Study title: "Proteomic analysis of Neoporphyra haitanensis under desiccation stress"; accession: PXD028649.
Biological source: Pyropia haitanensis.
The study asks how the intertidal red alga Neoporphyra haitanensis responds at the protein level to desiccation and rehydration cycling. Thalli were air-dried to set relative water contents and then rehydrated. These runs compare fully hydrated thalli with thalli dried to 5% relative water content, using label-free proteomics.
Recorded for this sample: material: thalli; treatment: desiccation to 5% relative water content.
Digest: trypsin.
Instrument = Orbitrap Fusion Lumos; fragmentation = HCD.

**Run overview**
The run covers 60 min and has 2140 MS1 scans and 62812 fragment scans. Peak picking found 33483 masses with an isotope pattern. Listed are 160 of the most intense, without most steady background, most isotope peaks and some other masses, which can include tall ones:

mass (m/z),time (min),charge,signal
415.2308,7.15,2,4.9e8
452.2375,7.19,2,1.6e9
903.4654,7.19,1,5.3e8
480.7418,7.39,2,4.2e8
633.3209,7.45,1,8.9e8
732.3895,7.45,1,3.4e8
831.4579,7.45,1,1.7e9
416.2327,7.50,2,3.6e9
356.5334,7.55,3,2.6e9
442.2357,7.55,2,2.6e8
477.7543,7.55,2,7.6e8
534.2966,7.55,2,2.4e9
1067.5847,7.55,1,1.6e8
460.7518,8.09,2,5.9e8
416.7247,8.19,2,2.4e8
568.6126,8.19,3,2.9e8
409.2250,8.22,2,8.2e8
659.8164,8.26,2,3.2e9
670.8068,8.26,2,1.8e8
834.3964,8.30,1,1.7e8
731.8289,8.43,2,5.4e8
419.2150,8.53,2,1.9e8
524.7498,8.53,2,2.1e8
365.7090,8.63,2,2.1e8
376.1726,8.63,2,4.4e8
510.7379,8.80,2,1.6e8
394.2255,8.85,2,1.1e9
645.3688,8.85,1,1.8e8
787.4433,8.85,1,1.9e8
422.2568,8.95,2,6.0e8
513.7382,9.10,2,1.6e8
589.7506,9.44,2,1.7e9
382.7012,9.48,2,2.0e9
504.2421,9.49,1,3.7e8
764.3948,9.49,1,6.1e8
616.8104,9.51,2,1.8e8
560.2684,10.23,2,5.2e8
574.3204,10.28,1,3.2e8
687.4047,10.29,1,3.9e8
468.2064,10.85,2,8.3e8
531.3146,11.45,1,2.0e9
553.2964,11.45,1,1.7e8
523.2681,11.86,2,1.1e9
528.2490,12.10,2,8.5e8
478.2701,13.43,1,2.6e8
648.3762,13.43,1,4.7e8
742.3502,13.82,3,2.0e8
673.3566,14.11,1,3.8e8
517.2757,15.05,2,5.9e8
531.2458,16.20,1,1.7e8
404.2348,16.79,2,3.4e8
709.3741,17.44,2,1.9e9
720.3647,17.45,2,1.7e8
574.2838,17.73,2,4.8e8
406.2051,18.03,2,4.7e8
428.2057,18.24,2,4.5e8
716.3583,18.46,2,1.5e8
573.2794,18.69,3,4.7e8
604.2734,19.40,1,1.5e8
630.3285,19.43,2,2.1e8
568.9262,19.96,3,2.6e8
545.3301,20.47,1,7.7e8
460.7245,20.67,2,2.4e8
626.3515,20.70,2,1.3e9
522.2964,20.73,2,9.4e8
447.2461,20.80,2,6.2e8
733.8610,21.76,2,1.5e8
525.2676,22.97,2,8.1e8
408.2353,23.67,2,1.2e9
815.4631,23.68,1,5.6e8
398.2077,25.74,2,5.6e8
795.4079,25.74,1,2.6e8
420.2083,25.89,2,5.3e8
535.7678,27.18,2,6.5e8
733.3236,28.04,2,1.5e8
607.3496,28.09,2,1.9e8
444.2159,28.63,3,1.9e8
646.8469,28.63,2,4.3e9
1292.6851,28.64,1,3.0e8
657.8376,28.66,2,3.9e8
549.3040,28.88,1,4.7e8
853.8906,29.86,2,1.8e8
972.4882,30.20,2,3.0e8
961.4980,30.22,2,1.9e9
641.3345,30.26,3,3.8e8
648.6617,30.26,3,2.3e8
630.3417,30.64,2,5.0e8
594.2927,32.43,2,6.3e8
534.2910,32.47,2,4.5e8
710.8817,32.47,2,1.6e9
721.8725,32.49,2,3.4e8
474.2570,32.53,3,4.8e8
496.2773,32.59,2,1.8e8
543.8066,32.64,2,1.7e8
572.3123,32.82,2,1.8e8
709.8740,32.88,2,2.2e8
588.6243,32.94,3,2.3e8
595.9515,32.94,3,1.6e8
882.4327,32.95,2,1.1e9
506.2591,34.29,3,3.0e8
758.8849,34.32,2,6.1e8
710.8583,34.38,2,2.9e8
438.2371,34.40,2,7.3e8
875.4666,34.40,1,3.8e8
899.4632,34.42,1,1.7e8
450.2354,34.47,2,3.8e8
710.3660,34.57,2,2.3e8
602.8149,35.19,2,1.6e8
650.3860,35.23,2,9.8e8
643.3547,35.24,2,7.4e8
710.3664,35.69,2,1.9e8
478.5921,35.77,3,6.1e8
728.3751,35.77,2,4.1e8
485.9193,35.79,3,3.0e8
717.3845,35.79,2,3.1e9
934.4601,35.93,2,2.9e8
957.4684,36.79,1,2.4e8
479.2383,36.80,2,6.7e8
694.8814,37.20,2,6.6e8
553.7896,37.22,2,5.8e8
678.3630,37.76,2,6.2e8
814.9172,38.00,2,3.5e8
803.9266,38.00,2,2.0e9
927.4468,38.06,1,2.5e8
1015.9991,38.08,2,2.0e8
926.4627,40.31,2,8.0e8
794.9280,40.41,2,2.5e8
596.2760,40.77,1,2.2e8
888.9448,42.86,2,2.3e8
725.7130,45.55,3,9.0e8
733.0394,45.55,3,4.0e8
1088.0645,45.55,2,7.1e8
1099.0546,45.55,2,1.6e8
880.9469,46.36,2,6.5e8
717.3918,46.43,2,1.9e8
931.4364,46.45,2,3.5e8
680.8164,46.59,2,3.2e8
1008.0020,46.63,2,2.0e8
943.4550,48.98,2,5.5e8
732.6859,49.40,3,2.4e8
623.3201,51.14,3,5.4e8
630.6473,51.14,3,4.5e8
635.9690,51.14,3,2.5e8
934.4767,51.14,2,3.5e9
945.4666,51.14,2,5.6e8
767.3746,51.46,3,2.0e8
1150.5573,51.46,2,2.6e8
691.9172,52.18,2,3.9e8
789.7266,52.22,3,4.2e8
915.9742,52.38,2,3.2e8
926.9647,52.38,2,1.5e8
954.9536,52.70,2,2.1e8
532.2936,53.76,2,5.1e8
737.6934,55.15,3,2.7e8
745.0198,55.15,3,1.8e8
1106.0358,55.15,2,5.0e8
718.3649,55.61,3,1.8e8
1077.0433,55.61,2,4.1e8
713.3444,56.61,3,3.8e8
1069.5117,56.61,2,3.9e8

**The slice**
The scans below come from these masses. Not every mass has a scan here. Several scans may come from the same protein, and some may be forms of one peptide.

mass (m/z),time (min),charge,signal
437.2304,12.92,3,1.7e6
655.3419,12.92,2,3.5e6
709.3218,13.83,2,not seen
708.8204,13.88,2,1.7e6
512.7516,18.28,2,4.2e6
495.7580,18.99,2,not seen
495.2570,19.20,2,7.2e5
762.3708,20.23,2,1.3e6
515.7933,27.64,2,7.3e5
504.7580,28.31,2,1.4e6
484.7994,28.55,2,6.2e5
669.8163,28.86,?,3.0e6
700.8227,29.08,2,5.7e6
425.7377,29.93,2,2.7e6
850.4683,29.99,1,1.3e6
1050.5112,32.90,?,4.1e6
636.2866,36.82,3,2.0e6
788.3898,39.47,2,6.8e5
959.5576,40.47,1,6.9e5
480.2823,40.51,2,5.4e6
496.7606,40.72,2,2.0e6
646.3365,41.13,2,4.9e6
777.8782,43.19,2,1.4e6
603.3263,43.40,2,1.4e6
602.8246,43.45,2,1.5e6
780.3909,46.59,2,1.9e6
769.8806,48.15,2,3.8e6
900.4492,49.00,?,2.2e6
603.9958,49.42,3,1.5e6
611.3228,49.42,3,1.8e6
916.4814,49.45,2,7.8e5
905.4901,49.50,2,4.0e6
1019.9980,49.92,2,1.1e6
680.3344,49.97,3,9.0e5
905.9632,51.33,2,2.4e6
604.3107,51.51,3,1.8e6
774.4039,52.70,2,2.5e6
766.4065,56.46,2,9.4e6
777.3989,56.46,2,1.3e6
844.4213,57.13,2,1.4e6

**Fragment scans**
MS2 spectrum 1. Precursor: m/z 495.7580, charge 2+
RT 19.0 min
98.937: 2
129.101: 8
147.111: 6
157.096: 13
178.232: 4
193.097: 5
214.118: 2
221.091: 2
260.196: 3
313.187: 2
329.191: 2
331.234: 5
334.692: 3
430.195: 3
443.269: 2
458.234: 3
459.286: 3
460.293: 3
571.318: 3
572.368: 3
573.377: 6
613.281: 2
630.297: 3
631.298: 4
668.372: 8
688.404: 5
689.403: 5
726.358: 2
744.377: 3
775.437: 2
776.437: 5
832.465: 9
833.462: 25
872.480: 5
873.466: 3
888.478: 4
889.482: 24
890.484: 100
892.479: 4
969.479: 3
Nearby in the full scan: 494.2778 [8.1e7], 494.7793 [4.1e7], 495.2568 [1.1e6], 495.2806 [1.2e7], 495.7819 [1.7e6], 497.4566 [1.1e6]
Candidates:
  GYTPLEGPR with an M+1 precursor [strong]
From: Uncharacterized protein (I4F81_005554, A0ACC3BYQ6, Pyropia yezoensis)
Interpreted peaks:
- a(2), 193.097
- b(2), 221.091
- y(3), 329.191
- y(6)++, 334.692
- y(4), 458.234
- y(5), 571.318
- y(6), 668.372

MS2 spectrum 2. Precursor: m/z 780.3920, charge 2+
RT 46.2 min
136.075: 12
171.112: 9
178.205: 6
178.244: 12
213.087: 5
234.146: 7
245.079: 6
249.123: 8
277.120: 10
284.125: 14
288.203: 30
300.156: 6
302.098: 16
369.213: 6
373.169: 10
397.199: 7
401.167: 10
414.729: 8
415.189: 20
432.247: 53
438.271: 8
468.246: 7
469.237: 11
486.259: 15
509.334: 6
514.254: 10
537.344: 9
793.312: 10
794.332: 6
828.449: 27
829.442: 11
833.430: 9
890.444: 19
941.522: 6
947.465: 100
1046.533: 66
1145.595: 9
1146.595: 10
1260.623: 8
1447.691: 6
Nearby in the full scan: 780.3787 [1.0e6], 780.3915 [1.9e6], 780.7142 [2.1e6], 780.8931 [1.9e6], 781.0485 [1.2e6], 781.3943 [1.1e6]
Candidates:
  LGEDVVGGGLEMDLR [very strong]
From: Uncharacterized protein (I4F81_005478, A0ACC3BZK3, Pyropia yezoensis)
Interpreted peaks:
- b(2), 171.112
- int. ED, 245.079
- y(2), 288.203
- b(3), 300.156
- int. GED, 302.098
- int. GEDV, 401.167
- b(4), 415.189
- a(5), 486.259
- b(5), 514.254
- y(7), 833.430
- y(8), 890.444
- y(9), 947.465
- y(10), 1046.533
- y(11), 1145.595
- y(11) iso1, 1146.595
- y(12), 1260.623

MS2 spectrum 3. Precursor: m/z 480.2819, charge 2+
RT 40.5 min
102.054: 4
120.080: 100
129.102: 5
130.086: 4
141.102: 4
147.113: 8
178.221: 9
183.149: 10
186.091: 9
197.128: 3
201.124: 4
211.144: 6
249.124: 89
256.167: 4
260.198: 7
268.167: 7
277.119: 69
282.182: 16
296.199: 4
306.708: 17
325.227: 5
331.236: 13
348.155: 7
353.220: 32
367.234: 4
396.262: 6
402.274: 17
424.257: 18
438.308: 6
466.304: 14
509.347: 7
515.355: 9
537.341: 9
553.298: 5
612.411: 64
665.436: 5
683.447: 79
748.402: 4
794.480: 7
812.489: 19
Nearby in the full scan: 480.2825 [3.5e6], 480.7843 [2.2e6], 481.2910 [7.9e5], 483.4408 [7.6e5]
Candidates:
  FEAPLAALK [very strong]
From: Uncharacterized protein (I4F81_005478, A0ACC3BZK3, Pyropia yezoensis)
Interpreted peaks:
- imm E, 102.054
- imm F, 120.080
- y(1)-H2O, 129.102
- y(1)-NH3, 130.086
- y(1), 147.113
- int. PL-CO, 183.149
- int. PL, 211.144
- a(2), 249.124
- int. LAA, 256.167
- y(2), 260.198
- b(2), 277.119
- int. APL, 282.182
- y(6)++, 306.708
- y(3), 331.236
- b(3), 348.155
- int. APLA, 353.220
- y(4), 402.274
- int. PLAAL, 466.304
- y(5), 515.355
- y(6), 612.411
- y(7), 683.447
- y(8)-H2O, 794.480
- y(8), 812.489

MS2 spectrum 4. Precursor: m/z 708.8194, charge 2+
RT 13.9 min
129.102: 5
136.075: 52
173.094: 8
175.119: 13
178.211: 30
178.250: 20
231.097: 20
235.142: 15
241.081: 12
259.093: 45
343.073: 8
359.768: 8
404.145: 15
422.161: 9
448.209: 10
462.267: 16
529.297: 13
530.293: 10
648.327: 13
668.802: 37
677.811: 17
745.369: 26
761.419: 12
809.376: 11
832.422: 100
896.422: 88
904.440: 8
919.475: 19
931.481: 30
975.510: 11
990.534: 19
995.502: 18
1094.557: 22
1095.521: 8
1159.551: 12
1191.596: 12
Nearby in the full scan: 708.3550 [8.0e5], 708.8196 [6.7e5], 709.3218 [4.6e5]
Candidates:
  EEYVSEM(+15.99)ASTVR [very strong]
From: Uncharacterized protein (I4F81_005478, A0ACC3BZK3, Pyropia yezoensis)
Interpreted peaks:
- imm Y, 136.075
- y(1), 175.119
- a(2), 231.097
- b(2)-H2O, 241.081
- b(2), 259.093
- b(3)-H2O, 404.145
- b(3), 422.161
- y(4), 462.267
- y(7), 809.376
- y(8)-CH4SO, 832.422
- y(8), 896.422
- y(9)-CH4SO, 931.481
- y(9), 995.502

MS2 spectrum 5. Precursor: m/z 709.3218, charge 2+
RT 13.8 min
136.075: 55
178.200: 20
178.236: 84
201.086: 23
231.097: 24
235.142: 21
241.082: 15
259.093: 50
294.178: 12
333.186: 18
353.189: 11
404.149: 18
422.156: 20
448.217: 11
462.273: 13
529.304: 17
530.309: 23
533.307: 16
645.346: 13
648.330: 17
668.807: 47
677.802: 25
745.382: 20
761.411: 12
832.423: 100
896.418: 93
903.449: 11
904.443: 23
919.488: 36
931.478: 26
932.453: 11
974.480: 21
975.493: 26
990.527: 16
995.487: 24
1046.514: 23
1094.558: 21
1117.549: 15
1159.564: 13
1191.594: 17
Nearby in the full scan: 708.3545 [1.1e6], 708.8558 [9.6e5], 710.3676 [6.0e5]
Candidates:
  EEYVSEM(+15.99)ASTVR with an M+1 precursor [strong]
From: Uncharacterized protein (I4F81_005478, A0ACC3BZK3, Pyropia yezoensis)
Interpreted peaks:
- imm Y, 136.075
- a(2), 231.097
- b(2)-H2O, 241.082
- b(2), 259.093
- b(3)-H2O, 404.149
- b(3), 422.156
- y(4), 462.273
- y(5), 533.307
- y(7)-CH4SO, 745.382
- y(8)-CH4SO, 832.423
- y(8), 896.418
- y(9), 995.487
- y(10)-CH4SO, 1094.558

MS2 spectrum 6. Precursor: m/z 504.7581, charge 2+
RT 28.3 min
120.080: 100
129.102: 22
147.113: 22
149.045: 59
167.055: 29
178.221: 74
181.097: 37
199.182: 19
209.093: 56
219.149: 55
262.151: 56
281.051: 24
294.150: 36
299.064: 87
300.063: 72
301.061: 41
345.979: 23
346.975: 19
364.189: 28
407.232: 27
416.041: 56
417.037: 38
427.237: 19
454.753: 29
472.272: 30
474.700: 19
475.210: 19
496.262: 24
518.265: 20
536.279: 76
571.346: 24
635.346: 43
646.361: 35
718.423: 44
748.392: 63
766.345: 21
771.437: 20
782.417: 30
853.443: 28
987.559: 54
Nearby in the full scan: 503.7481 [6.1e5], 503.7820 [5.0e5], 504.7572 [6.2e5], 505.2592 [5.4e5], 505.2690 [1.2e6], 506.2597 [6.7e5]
Candidates:
  EPFVELM(+15.99)K [very strong]
From: Uncharacterized protein (I4F81_005478, A0ACC3BZK3, Pyropia yezoensis)
Interpreted peaks:
- imm F, 120.080
- y(1)-H2O, 129.102
- y(1), 147.113
- b(2)-H2O, 209.093
- y(2), 294.150
- y(3), 407.232
- y(4)-H2O, 518.265
- y(4), 536.279
- y(5)-CH4SO, 571.346
- y(5), 635.346
- y(6), 782.417

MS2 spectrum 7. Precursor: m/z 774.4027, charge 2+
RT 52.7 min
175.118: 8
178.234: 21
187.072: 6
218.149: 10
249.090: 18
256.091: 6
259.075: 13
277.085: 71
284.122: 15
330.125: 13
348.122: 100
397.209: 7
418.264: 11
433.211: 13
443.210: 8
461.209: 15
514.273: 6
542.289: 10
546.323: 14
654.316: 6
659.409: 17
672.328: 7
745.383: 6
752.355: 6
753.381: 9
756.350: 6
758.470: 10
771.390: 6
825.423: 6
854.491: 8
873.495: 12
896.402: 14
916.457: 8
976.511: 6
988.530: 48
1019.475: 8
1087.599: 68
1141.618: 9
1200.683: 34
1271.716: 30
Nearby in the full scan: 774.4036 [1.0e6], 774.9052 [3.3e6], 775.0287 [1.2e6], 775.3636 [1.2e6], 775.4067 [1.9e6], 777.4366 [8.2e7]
Candidates:
  M(+15.99)EAIVDDVLQTVAK [very strong]
From: Uncharacterized protein (I4F81_005478, A0ACC3BZK3, Pyropia yezoensis)
Interpreted peaks:
- y(2), 218.149
- a(2), 249.090
- b(2)-H2O, 259.075
- b(2), 277.085
- b(3)-CH4SO, 284.122
- b(3), 348.122
- b(4)-CH4SO, 397.209
- y(4), 418.264
- a(4), 433.211
- int. IVDD, 443.210
- b(4), 461.209
- y(5), 546.323
- y(6), 659.409
- y(7), 758.470
- y(8), 873.495
- y(9), 988.530
- y(10), 1087.599
- y(11), 1200.683
- y(12), 1271.716

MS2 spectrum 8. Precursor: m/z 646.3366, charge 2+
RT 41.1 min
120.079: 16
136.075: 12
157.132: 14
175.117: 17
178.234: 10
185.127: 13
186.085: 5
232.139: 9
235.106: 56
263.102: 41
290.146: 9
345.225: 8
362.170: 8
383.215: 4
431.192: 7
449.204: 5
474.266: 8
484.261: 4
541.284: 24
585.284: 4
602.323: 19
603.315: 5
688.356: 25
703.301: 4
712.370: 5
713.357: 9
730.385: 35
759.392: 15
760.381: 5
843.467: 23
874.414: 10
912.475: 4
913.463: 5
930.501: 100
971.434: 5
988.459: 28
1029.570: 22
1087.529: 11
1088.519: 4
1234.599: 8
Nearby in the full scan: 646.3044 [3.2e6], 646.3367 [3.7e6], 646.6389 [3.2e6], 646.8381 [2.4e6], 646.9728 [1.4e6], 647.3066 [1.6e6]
Candidates:
  DFVSLQQEIGR [very strong]
From: Uncharacterized protein (I4F81_005478, A0ACC3BZK3, Pyropia yezoensis)
Interpreted peaks:
- imm F, 120.079
- y(1), 175.117
- y(2), 232.139
- a(2), 235.106
- b(2), 263.102
- y(3), 345.225
- b(3), 362.170
- b(4)-H2O, 431.192
- b(4), 449.204
- y(4), 474.266
- y(5), 602.323
- y(6)-H2O, 712.370
- y(6)-NH3, 713.357
- y(6), 730.385
- y(7), 843.467
- y(8)-H2O, 912.475
- y(8)-NH3, 913.463
- y(8), 930.501
- y(9), 1029.570
Probably co-isolated: LAANADM(+15.99)FVNDAFGTAHR (3+), giving b(2) 185.127, y(3) 383.215, y(4) 484.261, y(5) 541.284, y(6) 688.356, y(7) 759.392, y(8) 874.414, y(9) 988.459, y(10) 1087.529, y(11) 1234.599

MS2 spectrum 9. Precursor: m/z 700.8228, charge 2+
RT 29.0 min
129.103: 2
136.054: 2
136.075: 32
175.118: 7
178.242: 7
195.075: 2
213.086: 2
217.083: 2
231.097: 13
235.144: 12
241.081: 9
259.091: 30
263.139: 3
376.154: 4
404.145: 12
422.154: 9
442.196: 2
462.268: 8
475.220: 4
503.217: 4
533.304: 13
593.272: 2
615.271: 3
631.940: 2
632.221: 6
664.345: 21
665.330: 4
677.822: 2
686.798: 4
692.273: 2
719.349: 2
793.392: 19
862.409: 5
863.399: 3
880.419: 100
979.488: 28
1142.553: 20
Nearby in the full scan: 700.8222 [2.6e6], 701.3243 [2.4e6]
Against scan 4, this peptide measures about 15.99 Da lighter. Shared peaks include scan 4's b(2), b(3), y(1) and y(4). Moved by the same mass: that scan's y(7) to 793.392, y(8) to 880.419, y(9) to 979.488.
Candidates:
  EEYVSEMASTVR [very strong]
From: Uncharacterized protein (I4F81_005478, A0ACC3BZK3, Pyropia yezoensis)
Interpreted peaks:
- imm Y, 136.075
- y(1), 175.118
- int. SE, 217.083
- a(2), 231.097
- int. YV-CO, 235.144
- b(2)-H2O, 241.081
- b(2), 259.091
- int. YV, 263.139
- b(3)-H2O, 404.145
- b(3), 422.154
- y(4), 462.268
- b(4)-H2O, 503.217
- y(5), 533.304
- y(6), 664.345
- y(7), 793.392
- y(8)-H2O, 862.409
- y(8)-NH3, 863.399
- y(8), 880.419
- y(9), 979.488
- y(10), 1142.553

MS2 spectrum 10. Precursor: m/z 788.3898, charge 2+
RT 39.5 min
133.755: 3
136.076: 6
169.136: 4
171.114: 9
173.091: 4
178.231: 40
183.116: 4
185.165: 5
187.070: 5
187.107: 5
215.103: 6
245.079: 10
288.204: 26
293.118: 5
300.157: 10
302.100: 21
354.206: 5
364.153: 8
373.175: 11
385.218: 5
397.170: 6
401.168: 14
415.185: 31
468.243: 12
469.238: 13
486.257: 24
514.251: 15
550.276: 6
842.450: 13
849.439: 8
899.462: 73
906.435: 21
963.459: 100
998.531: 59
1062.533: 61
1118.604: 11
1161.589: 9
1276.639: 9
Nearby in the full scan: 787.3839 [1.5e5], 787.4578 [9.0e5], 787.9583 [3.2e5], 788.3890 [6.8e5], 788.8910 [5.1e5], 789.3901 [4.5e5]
Relative to scan 2, the neutral mass is about 16.00 Da heavier. Recurring here: scan 2's b(2), b(3), b(4), b(5) and y(2). Shifted by that mass: that scan's y(8) to 906.435, y(9) to 963.459, y(10) to 1062.533, y(11) to 1161.589, y(12) to 1276.639.
Candidates:
  LGEDVVGGGLEM(+15.99)DLR [very strong]
From: Uncharacterized protein (I4F81_005478, A0ACC3BZK3, Pyropia yezoensis)
Interpreted peaks:
- b(2), 171.114
- int. DV-CO, 187.107
- int. DV, 215.103
- int. ED, 245.079
- y(2), 288.204
- b(3), 300.157
- int. GED, 302.100
- y(3)-H2O, 385.218
- b(4)-H2O, 397.170
- int. GEDV, 401.168
- b(4), 415.185
- a(5), 486.257
- b(5), 514.251
- y(4), 550.276
- y(9)-CH4SO, 899.462
- y(8), 906.435
- y(9), 963.459
- y(10)-CH4SO, 998.531
- y(10), 1062.533
- y(11), 1161.589
- y(12), 1276.639

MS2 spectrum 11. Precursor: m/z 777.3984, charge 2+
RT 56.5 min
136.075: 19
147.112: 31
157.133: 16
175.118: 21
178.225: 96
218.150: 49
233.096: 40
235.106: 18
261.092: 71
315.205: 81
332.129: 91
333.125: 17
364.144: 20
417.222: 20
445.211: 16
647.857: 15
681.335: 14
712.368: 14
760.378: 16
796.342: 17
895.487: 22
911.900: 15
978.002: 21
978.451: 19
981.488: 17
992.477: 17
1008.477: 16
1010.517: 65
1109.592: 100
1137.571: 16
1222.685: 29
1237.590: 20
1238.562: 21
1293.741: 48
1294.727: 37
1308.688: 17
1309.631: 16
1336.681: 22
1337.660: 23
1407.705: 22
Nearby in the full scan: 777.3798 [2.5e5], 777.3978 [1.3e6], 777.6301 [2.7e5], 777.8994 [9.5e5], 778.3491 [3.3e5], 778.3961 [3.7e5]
Candidates:
  MEAIVDDVLQTVAK and a sodium ion in place of a proton (+21.982 Da), position not fixed by the fragments [strong]
From: Uncharacterized protein (I4F81_005478, A0ACC3BZK3, Pyropia yezoensis)
Interpreted peaks:
- y(1), 147.112
- y(2), 218.150
- a(2), 233.096
- b(2), 261.092
- b(3), 332.129
- a(4), 417.222
- b(4), 445.211
- y(8), 895.487
- b(9), 1008.477
- y(9), 1010.517
- y(10), 1109.592
- y(11), 1222.685
- b(11), 1237.590
- b(13), 1407.705

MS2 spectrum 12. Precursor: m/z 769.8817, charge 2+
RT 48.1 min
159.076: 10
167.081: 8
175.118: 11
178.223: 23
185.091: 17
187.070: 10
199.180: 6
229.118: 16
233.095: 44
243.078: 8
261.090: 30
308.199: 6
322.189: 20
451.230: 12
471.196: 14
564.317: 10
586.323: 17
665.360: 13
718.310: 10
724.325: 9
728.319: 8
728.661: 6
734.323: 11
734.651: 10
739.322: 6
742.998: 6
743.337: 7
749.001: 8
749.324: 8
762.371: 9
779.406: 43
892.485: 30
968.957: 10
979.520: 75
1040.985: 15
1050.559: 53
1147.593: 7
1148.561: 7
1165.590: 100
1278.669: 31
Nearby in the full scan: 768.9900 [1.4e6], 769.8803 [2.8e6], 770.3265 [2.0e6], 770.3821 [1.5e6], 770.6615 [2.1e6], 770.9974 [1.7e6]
Candidates:
  EMIDASLNTIEFR [very strong]
From: Uncharacterized protein (I4F81_005478, A0ACC3BZK3, Pyropia yezoensis)
Interpreted peaks:
- int. AS, 159.076
- y(1), 175.118
- int. DA, 187.070
- int. ID, 229.118
- a(2), 233.095
- b(2)-H2O, 243.078
- b(2), 261.090
- y(2), 322.189
- y(3), 451.230
- b(4)-H2O, 471.196
- y(4), 564.317
- y(5), 665.360
- y(6)-NH3, 762.371
- y(6), 779.406
- y(7), 892.485
- y(8), 979.520
- y(9), 1050.559
- y(10)-NH3, 1148.561
- y(10), 1165.590
- y(11), 1278.669

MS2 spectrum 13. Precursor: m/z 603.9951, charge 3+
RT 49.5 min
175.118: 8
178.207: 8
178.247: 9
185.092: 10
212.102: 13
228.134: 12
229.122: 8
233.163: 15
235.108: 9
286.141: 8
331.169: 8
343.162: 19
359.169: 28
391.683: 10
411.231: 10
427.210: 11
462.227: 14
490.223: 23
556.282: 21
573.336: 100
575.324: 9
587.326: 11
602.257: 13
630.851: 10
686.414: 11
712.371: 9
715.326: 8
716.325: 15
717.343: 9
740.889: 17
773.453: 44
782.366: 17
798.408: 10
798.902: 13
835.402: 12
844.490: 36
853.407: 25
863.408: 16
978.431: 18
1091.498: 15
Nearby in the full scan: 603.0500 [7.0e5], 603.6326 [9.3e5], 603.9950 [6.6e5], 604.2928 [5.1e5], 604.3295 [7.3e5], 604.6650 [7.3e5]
Candidates:
  QAAVDAPEALASIPSLTR [strong]
From: Uncharacterized protein (I4F81_005478, A0ACC3BZK3, Pyropia yezoensis)
Interpreted peaks:
- y(1), 175.118
- int. PS, 185.092
- int. AVD, 286.141
- b(6), 556.282
- y(5), 573.336
- y(6), 686.414
- y(14)-NH3++, 712.371
- y(7), 773.453
- b(8), 782.366
- b(9)-H2O, 835.402
- y(8), 844.490
- b(9), 853.407

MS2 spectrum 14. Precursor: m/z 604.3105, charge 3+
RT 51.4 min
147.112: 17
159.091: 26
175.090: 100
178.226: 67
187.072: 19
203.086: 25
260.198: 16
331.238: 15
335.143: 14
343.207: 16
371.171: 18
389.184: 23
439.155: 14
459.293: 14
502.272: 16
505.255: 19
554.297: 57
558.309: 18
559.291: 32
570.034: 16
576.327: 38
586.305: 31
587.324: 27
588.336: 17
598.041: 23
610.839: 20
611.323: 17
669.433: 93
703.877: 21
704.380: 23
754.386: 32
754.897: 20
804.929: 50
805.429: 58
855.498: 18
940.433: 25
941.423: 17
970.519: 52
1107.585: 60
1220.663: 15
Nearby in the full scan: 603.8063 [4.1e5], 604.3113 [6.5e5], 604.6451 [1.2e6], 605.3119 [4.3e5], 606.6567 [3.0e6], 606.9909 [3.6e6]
Candidates:
  AMTTWLHDADPLQALK [very strong]
From: Uncharacterized protein (I4F81_005478, A0ACC3BZK3, Pyropia yezoensis)
Interpreted peaks:
- y(1), 147.112
- imm W, 159.091
- a(2), 175.090
- int. DA, 187.072
- b(2), 203.086
- y(2), 260.198
- y(3), 331.238
- int. TTW-H2O, 371.171
- int. TTW, 389.184
- y(4), 459.293
- y(10)++, 554.297
- y(11)++, 610.839
- y(6), 669.433
- y(12)++, 703.877
- y(12)++ iso1, 704.380
- y(14)++, 804.929
- y(14)++ iso1, 805.429
- y(8), 855.498
- y(9), 970.519
- y(10), 1107.585
- y(11), 1220.663

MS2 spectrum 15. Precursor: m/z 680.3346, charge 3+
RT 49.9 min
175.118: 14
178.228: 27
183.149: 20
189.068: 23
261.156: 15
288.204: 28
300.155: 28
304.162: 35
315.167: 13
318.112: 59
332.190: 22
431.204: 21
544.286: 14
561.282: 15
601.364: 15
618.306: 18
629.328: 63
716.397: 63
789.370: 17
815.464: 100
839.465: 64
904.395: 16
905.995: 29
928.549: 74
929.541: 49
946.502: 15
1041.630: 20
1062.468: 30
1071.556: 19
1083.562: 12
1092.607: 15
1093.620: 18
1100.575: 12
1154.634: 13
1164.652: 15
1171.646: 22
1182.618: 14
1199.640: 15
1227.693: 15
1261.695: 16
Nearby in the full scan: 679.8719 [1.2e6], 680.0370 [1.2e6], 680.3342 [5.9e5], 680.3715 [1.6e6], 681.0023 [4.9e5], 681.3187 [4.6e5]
Candidates:
  SSTFITQLVSADGNGPAMSR [strong]
From: Uncharacterized protein (I4F81_005478, A0ACC3BZK3, Pyropia yezoensis)
Interpreted peaks:
- y(1), 175.118
- y(5), 561.282
- y(6), 618.306
- y(8), 789.370
- y(9), 904.395
- y(11), 1062.468

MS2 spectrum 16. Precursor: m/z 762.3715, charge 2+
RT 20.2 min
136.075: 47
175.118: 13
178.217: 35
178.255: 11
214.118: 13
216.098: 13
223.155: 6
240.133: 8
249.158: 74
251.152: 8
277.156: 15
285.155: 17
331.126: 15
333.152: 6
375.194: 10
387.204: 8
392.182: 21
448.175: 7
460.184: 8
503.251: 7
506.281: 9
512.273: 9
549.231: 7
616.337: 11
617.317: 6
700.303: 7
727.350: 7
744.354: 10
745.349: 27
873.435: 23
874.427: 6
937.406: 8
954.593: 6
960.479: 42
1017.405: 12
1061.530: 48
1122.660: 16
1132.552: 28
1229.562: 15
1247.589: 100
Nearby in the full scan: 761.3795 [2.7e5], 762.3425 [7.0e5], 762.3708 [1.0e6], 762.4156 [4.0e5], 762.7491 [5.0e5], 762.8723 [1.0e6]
Candidates:
  YIDATSQELQAER [very strong]
From: Uncharacterized protein (I4F81_006781, A0ACC3C388, Pyropia yezoensis)
Interpreted peaks:
- imm Y, 136.075
- y(1), 175.118
- int. SQ, 216.098
- a(2), 249.158
- b(2), 277.156
- y(3), 375.194
- b(3), 392.182
- y(4), 503.251
- y(5), 616.337
- y(7), 873.435
- y(8), 960.479
- y(9), 1061.530
- y(10), 1132.552
- y(11)-H2O, 1229.562
- y(11), 1247.589

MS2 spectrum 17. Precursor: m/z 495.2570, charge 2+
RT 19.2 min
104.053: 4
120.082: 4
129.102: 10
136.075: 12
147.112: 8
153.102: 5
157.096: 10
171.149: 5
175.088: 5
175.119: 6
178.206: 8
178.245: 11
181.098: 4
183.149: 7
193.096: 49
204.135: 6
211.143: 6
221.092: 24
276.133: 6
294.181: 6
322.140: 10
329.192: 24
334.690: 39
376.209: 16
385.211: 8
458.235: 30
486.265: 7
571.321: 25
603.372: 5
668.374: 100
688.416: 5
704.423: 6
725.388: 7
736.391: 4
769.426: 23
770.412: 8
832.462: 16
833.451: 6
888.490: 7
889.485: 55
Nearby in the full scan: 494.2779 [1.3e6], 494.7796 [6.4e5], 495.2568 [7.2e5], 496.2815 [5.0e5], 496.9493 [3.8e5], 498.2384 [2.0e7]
Candidates:
  GYTPLEGPR [very strong]
From: Uncharacterized protein (I4F81_005554, A0ACC3BYQ6, Pyropia yezoensis)
Interpreted peaks:
- imm Y, 136.075
- y(1), 175.119
- int. PL-CO, 183.149
- a(2), 193.096
- int. PL, 211.143
- b(2), 221.092
- b(3), 322.140
- y(3), 329.192
- y(6)++, 334.690
- y(7)-H2O++, 376.209
- y(7)++, 385.211
- y(4), 458.235
- y(5), 571.321
- y(6), 668.374
- y(7), 769.426

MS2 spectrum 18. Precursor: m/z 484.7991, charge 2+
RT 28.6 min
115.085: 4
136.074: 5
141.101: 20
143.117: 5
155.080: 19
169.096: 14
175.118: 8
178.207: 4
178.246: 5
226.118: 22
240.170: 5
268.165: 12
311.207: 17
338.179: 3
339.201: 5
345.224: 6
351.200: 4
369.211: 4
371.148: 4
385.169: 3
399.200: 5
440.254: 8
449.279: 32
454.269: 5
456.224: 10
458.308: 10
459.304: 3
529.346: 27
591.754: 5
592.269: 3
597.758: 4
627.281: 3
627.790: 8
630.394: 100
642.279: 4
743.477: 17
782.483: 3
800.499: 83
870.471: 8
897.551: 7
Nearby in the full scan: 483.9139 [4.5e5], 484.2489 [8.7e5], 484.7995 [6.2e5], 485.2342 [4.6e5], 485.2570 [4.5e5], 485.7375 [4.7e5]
Candidates:
  APGITAIAVR [very strong]
From: Uncharacterized protein (I4F81_009019, A0ACC3C939, Pyropia yezoensis)
Interpreted peaks:
- a(2), 141.101
- int. PG, 155.080
- b(2), 169.096
- y(1), 175.118
- b(3), 226.118
- int. PGI, 268.165
- a(4), 311.207
- b(4), 339.201
- y(3), 345.224
- int. PGIT, 369.211
- b(5), 440.254
- y(9)++, 449.279
- y(4), 458.308
- y(5), 529.346
- y(6), 630.394
- y(7), 743.477
- y(8)-H2O, 782.483
- y(8), 800.499
- y(9), 897.551

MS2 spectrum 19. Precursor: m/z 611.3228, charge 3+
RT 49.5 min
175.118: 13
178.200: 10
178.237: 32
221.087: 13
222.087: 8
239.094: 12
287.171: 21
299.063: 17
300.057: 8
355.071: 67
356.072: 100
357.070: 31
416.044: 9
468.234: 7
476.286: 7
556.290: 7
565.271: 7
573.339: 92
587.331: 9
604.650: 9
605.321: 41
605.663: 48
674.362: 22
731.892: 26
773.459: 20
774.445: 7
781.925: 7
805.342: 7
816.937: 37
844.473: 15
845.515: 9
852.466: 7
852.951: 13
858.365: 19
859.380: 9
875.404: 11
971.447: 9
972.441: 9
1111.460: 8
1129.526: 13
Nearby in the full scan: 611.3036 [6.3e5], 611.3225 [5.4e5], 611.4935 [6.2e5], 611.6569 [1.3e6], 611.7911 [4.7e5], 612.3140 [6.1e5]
Against scan 13, the neutral mass is about 21.98 Da heavier. The peaks in common include scan 13's y(1), y(5), y(7) and y(8). Moved by the same mass: that scan's b(9) to 875.404.
Candidates:
  QAAVDAPEALASIPSLTR with a sodium ion in place of a proton (+21.982 Da) (unlocalised) [strong]
From: Uncharacterized protein (I4F81_005478, A0ACC3BZK3, Pyropia yezoensis)
Interpreted peaks:
- y(1), 175.118
- y(5)++, 287.171
- y(4), 476.286
- y(5), 573.339
- p-H2O+++, 605.321
- y(13)++, 674.362
- y(14)++, 731.892
- y(7), 773.459
- y(16)++, 816.937
- y(8), 844.473
- y(17)++, 852.466
- b(9)-NH3, 858.365
- b(9), 875.404
- b(10)-NH3, 971.447
- b(12)-NH3, 1129.526

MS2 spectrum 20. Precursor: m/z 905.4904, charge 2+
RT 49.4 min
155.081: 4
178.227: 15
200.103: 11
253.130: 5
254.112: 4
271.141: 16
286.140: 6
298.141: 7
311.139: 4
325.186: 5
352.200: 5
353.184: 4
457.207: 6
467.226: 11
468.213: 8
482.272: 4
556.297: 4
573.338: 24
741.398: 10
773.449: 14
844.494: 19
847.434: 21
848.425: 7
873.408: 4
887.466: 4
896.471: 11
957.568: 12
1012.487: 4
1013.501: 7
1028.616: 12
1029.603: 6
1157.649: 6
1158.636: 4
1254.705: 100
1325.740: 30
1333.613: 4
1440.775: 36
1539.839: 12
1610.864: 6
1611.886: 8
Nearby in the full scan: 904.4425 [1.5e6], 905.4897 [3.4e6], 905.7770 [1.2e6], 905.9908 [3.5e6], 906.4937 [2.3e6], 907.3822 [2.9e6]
The same neutral mass as scan 13, at another charge and at about the same time. The peaks in common include that scan's y(5), y(7) and y(8).
Candidates:
  QAAVDAPEALASIPSLTR [very strong]
From: Uncharacterized protein (I4F81_005478, A0ACC3BZK3, Pyropia yezoensis)
Interpreted peaks:
- b(2), 200.103
- b(3)-H2O, 253.130
- b(3)-NH3, 254.112
- b(3), 271.141
- int. AVD, 286.140
- int. APE, 298.141
- b(4)-H2O, 352.200
- b(4)-NH3, 353.184
- b(5)-H2O, 467.226
- b(5)-NH3, 468.213
- y(5), 573.338
- y(7), 773.449
- y(8), 844.494
- p-H2O++, 896.471
- y(9), 957.568
- y(10), 1028.616
- y(11), 1157.649
- y(12), 1254.705
- y(13), 1325.740
- y(14), 1440.775
- y(15), 1539.839
- y(16), 1610.864

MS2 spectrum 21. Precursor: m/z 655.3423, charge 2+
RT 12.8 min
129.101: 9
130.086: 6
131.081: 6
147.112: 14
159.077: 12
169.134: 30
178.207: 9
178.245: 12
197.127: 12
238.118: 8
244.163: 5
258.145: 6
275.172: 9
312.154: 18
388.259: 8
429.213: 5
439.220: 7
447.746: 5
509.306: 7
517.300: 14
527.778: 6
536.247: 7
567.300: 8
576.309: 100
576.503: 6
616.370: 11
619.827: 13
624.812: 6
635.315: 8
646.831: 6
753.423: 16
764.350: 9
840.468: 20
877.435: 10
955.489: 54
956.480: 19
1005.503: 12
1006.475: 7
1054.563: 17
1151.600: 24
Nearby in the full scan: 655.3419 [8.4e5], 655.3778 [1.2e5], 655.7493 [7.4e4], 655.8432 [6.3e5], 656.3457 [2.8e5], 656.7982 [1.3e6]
Candidates: unknown

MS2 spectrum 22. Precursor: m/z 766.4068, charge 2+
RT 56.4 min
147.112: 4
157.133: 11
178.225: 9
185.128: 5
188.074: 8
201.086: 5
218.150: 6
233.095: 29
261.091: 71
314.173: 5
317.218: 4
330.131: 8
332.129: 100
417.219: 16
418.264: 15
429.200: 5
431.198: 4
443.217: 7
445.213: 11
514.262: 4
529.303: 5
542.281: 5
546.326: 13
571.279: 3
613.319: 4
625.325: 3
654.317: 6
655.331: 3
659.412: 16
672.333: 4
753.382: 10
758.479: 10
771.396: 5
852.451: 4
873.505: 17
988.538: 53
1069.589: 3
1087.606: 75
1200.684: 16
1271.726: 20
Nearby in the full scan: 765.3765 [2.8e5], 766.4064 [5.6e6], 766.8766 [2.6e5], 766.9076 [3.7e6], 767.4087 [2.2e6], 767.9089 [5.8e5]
Compared with scan 7, the neutral mass is about 15.99 Da lighter. The peaks in common include scan 7's y(5), y(6), y(7), y(8), y(9), y(10), y(11) and y(12). Shifted by that mass: that scan's b(2) to 261.091, b(3) to 332.129, b(4) to 445.213.
Candidates:
  MEAIVDDVLQTVAK [very strong]
From: Uncharacterized protein (I4F81_005478, A0ACC3BZK3, Pyropia yezoensis)
Interpreted peaks:
- y(1), 147.112
- int. AI-CO, 157.133
- int. AI, 185.128
- int. EA, 201.086
- y(2), 218.150
- a(2), 233.095
- b(2), 261.091
- int. EAI, 314.173
- y(3), 317.218
- int. VDD, 330.131
- b(3), 332.129
- a(4), 417.219
- y(4), 418.264
- int. VDDV, 429.200
- int. IVDD, 443.217
- b(4), 445.213
- y(5)-NH3, 529.303
- y(5), 546.326
- y(6), 659.412
- y(7), 758.479
- y(8), 873.505
- y(9), 988.538
- y(10)-H2O, 1069.589
- y(10), 1087.606
- y(11), 1200.684
- y(12), 1271.726

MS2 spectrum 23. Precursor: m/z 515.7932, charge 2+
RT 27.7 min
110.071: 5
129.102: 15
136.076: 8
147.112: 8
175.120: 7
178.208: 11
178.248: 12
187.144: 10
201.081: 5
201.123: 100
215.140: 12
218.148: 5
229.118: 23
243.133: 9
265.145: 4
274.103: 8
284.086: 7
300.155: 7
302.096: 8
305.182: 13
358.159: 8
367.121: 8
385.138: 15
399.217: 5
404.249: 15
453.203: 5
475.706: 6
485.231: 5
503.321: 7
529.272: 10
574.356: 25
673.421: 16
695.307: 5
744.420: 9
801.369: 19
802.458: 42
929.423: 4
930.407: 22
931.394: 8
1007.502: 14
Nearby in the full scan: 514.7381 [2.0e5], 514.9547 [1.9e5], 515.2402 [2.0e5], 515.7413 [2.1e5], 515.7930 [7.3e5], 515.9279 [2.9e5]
Candidates:
  DIEVAVVSAK [very strong]
From: Uncharacterized protein (I4F81_009019, A0ACC3C939, Pyropia yezoensis)
Interpreted peaks:
- y(1)-H2O, 129.102
- y(1), 147.112
- a(2), 201.123
- int. IE-CO, 215.140
- y(2), 218.148
- b(2), 229.118
- int. IE, 243.133
- int. EVA, 300.155
- y(3), 305.182
- b(3), 358.159
- y(4), 404.249
- y(5), 503.321
- y(6), 574.356
- y(7), 673.421
- y(8), 802.458

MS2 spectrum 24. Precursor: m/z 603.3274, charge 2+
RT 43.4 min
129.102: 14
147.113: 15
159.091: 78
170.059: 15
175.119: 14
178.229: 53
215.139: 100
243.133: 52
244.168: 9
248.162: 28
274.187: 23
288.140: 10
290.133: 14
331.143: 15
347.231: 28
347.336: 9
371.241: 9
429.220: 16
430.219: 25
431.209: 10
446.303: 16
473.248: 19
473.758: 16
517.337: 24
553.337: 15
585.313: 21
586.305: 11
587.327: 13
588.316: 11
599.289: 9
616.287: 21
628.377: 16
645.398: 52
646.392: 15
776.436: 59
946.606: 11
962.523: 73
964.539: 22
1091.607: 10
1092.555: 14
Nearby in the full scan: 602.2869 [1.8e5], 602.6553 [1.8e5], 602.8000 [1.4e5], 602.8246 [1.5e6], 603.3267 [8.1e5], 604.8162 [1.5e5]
Candidates:
  LEWMQAVVTK with an M+1 precursor [very strong]
From: Uncharacterized protein (I4F81_006844, A0ACC3C2E3, Pyropia yezoensis)
Interpreted peaks:
- y(1)-H2O, 129.102
- y(1), 147.113
- imm W, 159.091
- a(2), 215.139
- b(2), 243.133
- y(2), 248.162
- int. MQA, 331.143
- y(3), 347.231
- b(3), 429.220
- y(4), 446.303
- y(8)-NH3++, 473.248
- y(5), 517.337
- y(6)-NH3, 628.377
- y(6), 645.398
- y(7), 776.436
- y(8), 962.523

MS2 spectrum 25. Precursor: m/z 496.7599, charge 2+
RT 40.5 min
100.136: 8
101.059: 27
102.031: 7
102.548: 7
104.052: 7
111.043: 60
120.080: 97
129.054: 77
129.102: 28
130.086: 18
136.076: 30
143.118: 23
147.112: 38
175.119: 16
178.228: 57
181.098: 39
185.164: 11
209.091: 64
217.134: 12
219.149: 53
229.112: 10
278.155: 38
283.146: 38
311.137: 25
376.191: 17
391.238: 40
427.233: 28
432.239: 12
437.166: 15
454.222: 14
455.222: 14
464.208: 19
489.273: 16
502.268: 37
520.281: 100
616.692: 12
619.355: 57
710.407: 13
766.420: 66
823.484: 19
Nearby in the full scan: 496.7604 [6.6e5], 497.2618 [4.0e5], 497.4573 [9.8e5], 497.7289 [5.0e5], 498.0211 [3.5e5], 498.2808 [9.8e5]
Compared with scan 6, the neutral mass is about 16.00 Da lighter. Shared peaks include that scan's y(1). Moved by the same mass: scan 6's y(2) to 278.155, y(3) to 391.238, y(4) to 520.281, y(5) to 619.355, y(6) to 766.420.
Candidates:
  EPFVELMK [very strong]
From: Uncharacterized protein (I4F81_005478, A0ACC3BZK3, Pyropia yezoensis)
Interpreted peaks:
- imm M, 104.052
- imm F, 120.080
- y(1)-H2O, 129.102
- y(1)-NH3, 130.086
- y(1), 147.112
- b(2)-H2O, 209.091
- y(2), 278.155
- int. FVE, 376.191
- y(3), 391.238
- y(7)++, 432.239
- int. FVEL, 489.273
- y(4)-H2O, 502.268
- y(4), 520.281
- y(5), 619.355
- y(6), 766.420

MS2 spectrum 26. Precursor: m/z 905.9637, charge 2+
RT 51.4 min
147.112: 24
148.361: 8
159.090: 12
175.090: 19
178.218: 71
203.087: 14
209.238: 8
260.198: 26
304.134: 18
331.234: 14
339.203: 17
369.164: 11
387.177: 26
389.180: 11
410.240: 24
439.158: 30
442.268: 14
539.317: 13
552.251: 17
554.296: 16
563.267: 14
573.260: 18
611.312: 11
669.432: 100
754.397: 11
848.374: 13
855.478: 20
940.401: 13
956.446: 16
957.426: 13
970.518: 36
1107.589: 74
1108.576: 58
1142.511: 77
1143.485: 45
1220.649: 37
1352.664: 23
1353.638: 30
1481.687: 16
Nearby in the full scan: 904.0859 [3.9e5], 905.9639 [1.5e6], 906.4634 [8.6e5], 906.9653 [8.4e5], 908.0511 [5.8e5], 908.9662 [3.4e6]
Same neutral mass as scan 14, in a different charge state and at about the same time. Shared peaks include that scan's y(1), y(2), y(3), y(6), y(9), y(10), y(10)++ and y(11).
Candidates:
  AMTTWLHDADPLQALK [very strong]
From: Uncharacterized protein (I4F81_005478, A0ACC3BZK3, Pyropia yezoensis)
Interpreted peaks:
- y(1), 147.112
- imm W, 159.090
- a(2), 175.090
- b(2), 203.087
- y(2), 260.198
- b(3), 304.134
- y(3), 331.234
- int. PLQ, 339.203
- b(4)-H2O, 387.177
- int. PLQA, 410.240
- int. HDAD, 439.158
- y(4)-NH3, 442.268
- y(10)++, 554.296
- b(5)-H2O, 573.260
- y(6), 669.432
- y(13)++, 754.397
- y(8), 855.478
- b(8), 956.446
- y(9), 970.518
- y(10), 1107.589
- b(10), 1142.511
- y(11), 1220.649

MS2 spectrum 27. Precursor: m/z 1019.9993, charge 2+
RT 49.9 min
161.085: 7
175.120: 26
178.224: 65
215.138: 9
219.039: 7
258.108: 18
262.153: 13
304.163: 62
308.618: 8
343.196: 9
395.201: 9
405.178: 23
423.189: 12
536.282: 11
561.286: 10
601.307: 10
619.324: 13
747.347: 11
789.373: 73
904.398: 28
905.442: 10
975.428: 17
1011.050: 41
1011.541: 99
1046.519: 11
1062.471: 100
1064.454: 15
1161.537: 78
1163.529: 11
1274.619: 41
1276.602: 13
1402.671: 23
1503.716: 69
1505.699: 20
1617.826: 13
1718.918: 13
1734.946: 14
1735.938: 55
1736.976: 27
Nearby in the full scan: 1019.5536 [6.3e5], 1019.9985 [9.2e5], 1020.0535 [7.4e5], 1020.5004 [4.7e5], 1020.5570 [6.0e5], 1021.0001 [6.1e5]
Same neutral mass as scan 15, in a different charge state and at about the same time. Shared peaks include scan 15's y(1), y(5), y(8), y(9) and y(11).
Candidates:
  SSTFITQLVSADGNGPAMSR [very strong]
From: Uncharacterized protein (I4F81_005478, A0ACC3BZK3, Pyropia yezoensis)
Interpreted peaks:
- y(1), 175.120
- int. IT, 215.138
- b(3)-H2O, 258.108
- y(2), 262.153
- int. ITQ, 343.196
- b(4)-H2O, 405.178
- b(4), 423.189
- b(5), 536.282
- y(5), 561.286
- y(8), 789.373
- y(9), 904.398
- y(10), 975.428
- y(11), 1062.471
- y(12), 1161.537
- y(13), 1274.619
- y(14), 1402.671
- y(15), 1503.716

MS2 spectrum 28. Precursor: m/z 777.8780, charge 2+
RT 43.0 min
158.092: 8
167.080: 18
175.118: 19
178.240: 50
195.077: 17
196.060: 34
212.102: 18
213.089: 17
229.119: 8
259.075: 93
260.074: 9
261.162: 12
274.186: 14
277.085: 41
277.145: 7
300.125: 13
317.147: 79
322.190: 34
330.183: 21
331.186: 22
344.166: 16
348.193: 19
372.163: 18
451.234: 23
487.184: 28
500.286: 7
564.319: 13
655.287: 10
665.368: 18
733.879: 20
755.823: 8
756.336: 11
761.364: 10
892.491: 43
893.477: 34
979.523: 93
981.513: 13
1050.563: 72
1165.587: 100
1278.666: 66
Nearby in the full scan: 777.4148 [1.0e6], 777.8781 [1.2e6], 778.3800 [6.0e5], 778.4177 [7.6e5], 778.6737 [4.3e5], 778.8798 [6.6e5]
Compared with scan 12, the neutral mass is about 15.99 Da heavier. Recurring here: that scan's y(3), y(4), y(5), y(7), y(8), y(9), y(10) and y(11). Shifted by that mass: scan 12's b(2) to 277.085.
Candidates:
  EM(+15.99)IDASLNTIEFR [very strong]
From: Uncharacterized protein (I4F81_005478, A0ACC3BZK3, Pyropia yezoensis)
Interpreted peaks:
- y(1)-NH3, 158.092
- y(1), 175.118
- b(2)-CH4SO, 213.089
- int. ID, 229.119
- b(2)-H2O, 259.075
- b(2), 277.085
- y(2), 322.190
- b(3)-H2O, 372.163
- y(3), 451.234
- b(4)-H2O, 487.184
- y(4), 564.319
- y(5), 665.368
- y(7), 892.491
- y(8), 979.523
- y(9), 1050.563
- y(10), 1165.587
- y(11), 1278.666

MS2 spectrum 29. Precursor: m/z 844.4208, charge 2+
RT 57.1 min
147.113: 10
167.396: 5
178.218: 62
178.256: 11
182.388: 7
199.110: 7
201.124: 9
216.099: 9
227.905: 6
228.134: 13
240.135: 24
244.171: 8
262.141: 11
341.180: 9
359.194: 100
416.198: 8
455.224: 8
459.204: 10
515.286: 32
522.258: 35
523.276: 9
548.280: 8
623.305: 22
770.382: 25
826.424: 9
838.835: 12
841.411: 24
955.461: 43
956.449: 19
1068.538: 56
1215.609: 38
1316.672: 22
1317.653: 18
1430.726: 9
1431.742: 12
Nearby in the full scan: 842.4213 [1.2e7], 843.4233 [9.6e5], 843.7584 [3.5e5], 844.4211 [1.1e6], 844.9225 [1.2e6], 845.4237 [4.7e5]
Candidates:
  GSLNTFLNAFTYPDK [very strong]
From: Uncharacterized protein (I4F81_005478, A0ACC3BZK3, Pyropia yezoensis)
Interpreted peaks:
- y(1), 147.113
- int. SL, 201.124
- int. NT, 216.099
- int. LN, 228.134
- b(3)-H2O, 240.135
- y(2), 262.141
- y(3)-H2O, 341.180
- y(3), 359.194
- b(5)-H2O, 455.224
- y(4), 522.258
- y(5), 623.305
- y(6), 770.382
- y(7), 841.411
- y(8), 955.461
- y(9), 1068.538
- y(10), 1215.609

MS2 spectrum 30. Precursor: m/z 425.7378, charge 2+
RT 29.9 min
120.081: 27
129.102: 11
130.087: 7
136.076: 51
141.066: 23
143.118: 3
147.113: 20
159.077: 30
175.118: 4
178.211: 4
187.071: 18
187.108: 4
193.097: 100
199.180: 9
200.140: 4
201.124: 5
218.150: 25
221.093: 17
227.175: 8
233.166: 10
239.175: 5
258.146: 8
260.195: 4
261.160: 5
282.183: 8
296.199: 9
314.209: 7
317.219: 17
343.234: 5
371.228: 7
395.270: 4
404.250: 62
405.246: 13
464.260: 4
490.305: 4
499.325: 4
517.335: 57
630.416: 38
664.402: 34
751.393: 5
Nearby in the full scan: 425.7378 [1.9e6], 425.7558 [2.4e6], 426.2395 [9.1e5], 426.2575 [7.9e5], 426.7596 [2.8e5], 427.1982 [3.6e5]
Candidates:
  GEFLSGIK [very strong]
From: Uncharacterized protein (I4F81_004168, A0ACC3BU67, Pyropia yezoensis)
Interpreted peaks:
- imm F, 120.081
- y(1)-H2O, 129.102
- y(1)-NH3, 130.087
- y(1), 147.113
- a(2), 159.077
- b(2), 187.071
- int. LS, 201.124
- int. FL-CO, 233.166
- int. LSG, 258.146
- y(2), 260.195
- int. FL, 261.160
- y(3), 317.219
- int. LSGI, 371.228
- y(4), 404.250
- y(5)-H2O, 499.325
- y(5), 517.335
- y(6), 664.402

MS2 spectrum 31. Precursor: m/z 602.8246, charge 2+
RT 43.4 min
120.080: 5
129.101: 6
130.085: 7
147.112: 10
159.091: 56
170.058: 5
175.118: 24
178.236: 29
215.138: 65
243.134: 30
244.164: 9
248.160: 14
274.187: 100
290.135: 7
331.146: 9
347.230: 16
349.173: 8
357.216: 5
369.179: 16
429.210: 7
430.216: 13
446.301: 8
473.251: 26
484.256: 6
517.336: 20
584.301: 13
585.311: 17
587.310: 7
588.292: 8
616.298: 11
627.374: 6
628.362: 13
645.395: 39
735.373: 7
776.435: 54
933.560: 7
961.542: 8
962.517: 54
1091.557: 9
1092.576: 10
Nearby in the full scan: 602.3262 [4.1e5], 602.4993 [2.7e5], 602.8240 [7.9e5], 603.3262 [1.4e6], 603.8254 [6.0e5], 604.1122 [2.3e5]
Candidates:
  LEWMQAVVTK [very strong]
From: Uncharacterized protein (I4F81_006844, A0ACC3C2E3, Pyropia yezoensis)
Interpreted peaks:
- y(1)-H2O, 129.101
- y(1)-NH3, 130.085
- y(1), 147.112
- imm W, 159.091
- a(2), 215.138
- b(2), 243.134
- y(2), 248.160
- int. MQA, 331.146
- y(3), 347.230
- b(3), 429.210
- y(4), 446.301
- y(8)-NH3++, 473.251
- y(5), 517.336
- y(6)-NH3, 628.362
- y(6), 645.395
- y(7), 776.435
- y(8), 962.517
- y(9), 1091.557

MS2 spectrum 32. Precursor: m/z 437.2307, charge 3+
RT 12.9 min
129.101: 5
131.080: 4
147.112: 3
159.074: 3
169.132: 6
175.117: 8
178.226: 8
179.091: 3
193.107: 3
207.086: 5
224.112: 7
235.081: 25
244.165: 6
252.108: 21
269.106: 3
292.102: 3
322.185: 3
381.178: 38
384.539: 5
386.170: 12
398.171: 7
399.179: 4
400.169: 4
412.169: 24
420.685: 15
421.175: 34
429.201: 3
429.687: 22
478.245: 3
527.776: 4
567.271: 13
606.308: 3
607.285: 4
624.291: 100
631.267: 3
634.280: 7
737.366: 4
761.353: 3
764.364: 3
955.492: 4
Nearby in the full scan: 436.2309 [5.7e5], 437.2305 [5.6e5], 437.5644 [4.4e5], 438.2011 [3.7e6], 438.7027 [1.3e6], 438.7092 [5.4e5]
Candidates: no peptide assigned

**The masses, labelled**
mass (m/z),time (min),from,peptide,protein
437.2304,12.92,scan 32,unknown,-
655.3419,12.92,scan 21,unknown,-
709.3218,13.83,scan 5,EEYVSEM(+15.99)ASTVR with an M+1 precursor,Uncharacterized protein (A0ACC3BZK3)
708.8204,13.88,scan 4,EEYVSEM(+15.99)ASTVR,Uncharacterized protein (A0ACC3BZK3)
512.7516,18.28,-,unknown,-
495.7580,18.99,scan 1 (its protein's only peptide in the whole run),GYTPLEGPR with an M+1 precursor,Uncharacterized protein (A0ACC3BYQ6) (rests on one peptide)
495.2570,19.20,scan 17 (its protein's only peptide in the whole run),GYTPLEGPR,Uncharacterized protein (A0ACC3BYQ6) (rests on one peptide)
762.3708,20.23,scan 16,YIDATSQELQAER,Uncharacterized protein (A0ACC3C388)
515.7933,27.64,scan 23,DIEVAVVSAK,Uncharacterized protein (A0ACC3C939)
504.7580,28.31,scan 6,EPFVELM(+15.99)K,Uncharacterized protein (A0ACC3BZK3)
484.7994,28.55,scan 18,APGITAIAVR,Uncharacterized protein (A0ACC3C939)
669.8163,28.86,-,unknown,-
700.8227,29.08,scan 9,EEYVSEMASTVR,Uncharacterized protein (A0ACC3BZK3)
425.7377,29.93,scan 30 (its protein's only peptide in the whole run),GEFLSGIK,Uncharacterized protein (A0ACC3BU67) (rests on one peptide)
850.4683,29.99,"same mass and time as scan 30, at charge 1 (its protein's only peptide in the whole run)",GEFLSGIK,Uncharacterized protein (A0ACC3BU67) (rests on one peptide)
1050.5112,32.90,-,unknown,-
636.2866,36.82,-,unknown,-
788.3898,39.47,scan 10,LGEDVVGGGLEM(+15.99)DLR,Uncharacterized protein (A0ACC3BZK3)
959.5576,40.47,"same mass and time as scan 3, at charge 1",FEAPLAALK,Uncharacterized protein (A0ACC3BZK3)
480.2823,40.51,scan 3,FEAPLAALK,Uncharacterized protein (A0ACC3BZK3)
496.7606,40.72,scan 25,EPFVELMK,Uncharacterized protein (A0ACC3BZK3)
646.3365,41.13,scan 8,DFVSLQQEIGR,Uncharacterized protein (A0ACC3BZK3)
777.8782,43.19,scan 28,EM(+15.99)IDASLNTIEFR,Uncharacterized protein (A0ACC3BZK3)
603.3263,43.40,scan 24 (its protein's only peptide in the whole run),LEWMQAVVTK with an M+1 precursor,Uncharacterized protein (A0ACC3C2E3) (rests on one peptide)
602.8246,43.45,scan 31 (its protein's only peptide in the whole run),LEWMQAVVTK,Uncharacterized protein (A0ACC3C2E3) (rests on one peptide)
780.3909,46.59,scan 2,LGEDVVGGGLEMDLR,Uncharacterized protein (A0ACC3BZK3)
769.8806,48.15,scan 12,EMIDASLNTIEFR,Uncharacterized protein (A0ACC3BZK3)
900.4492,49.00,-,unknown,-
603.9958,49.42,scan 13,QAAVDAPEALASIPSLTR,Uncharacterized protein (A0ACC3BZK3)
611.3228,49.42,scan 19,"QAAVDAPEALASIPSLTR plus a sodium ion in place of a proton (+21.982 Da), site not determined",Uncharacterized protein (A0ACC3BZK3)
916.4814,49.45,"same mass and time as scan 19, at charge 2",QAAVDAPEALASIPSLTR with a sodium ion in place of a proton (+21.982 Da); the site is not settled,Uncharacterized protein (A0ACC3BZK3)
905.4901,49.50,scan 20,QAAVDAPEALASIPSLTR,Uncharacterized protein (A0ACC3BZK3)
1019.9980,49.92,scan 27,SSTFITQLVSADGNGPAMSR,Uncharacterized protein (A0ACC3BZK3)
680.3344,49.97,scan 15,SSTFITQLVSADGNGPAMSR,Uncharacterized protein (A0ACC3BZK3)
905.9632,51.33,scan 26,AMTTWLHDADPLQALK,Uncharacterized protein (A0ACC3BZK3)
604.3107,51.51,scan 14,AMTTWLHDADPLQALK,Uncharacterized protein (A0ACC3BZK3)
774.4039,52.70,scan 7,M(+15.99)EAIVDDVLQTVAK,Uncharacterized protein (A0ACC3BZK3)
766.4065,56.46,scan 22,MEAIVDDVLQTVAK,Uncharacterized protein (A0ACC3BZK3)
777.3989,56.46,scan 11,"MEAIVDDVLQTVAK and a sodium ion in place of a proton (+21.982 Da), position not fixed by the fragments",Uncharacterized protein (A0ACC3BZK3)
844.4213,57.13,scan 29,GSLNTFLNAFTYPDK,Uncharacterized protein (A0ACC3BZK3)

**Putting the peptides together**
- Scans 2, 3, 4, 5, 6, 7, 8, 9, 10, 11, 12, 13, 14, 15, 19, 20, 22, 25, 26, 27, 28 and 29: 11 peptides of Uncharacterized protein (I4F81_005478, A0ACC3BZK3, Pyropia yezoensis). These scans cover residues 52-63, 119-141, 364-378, 397-410, 416-428, 447-471, 544-561, 631-641 and 648-667 of its 1024 residues.
- Scans 18 and 23: 2 peptides of Uncharacterized protein (I4F81_009019, A0ACC3C939, Pyropia yezoensis). These scans cover residues 34-43 and 216-225 of its 248 residues.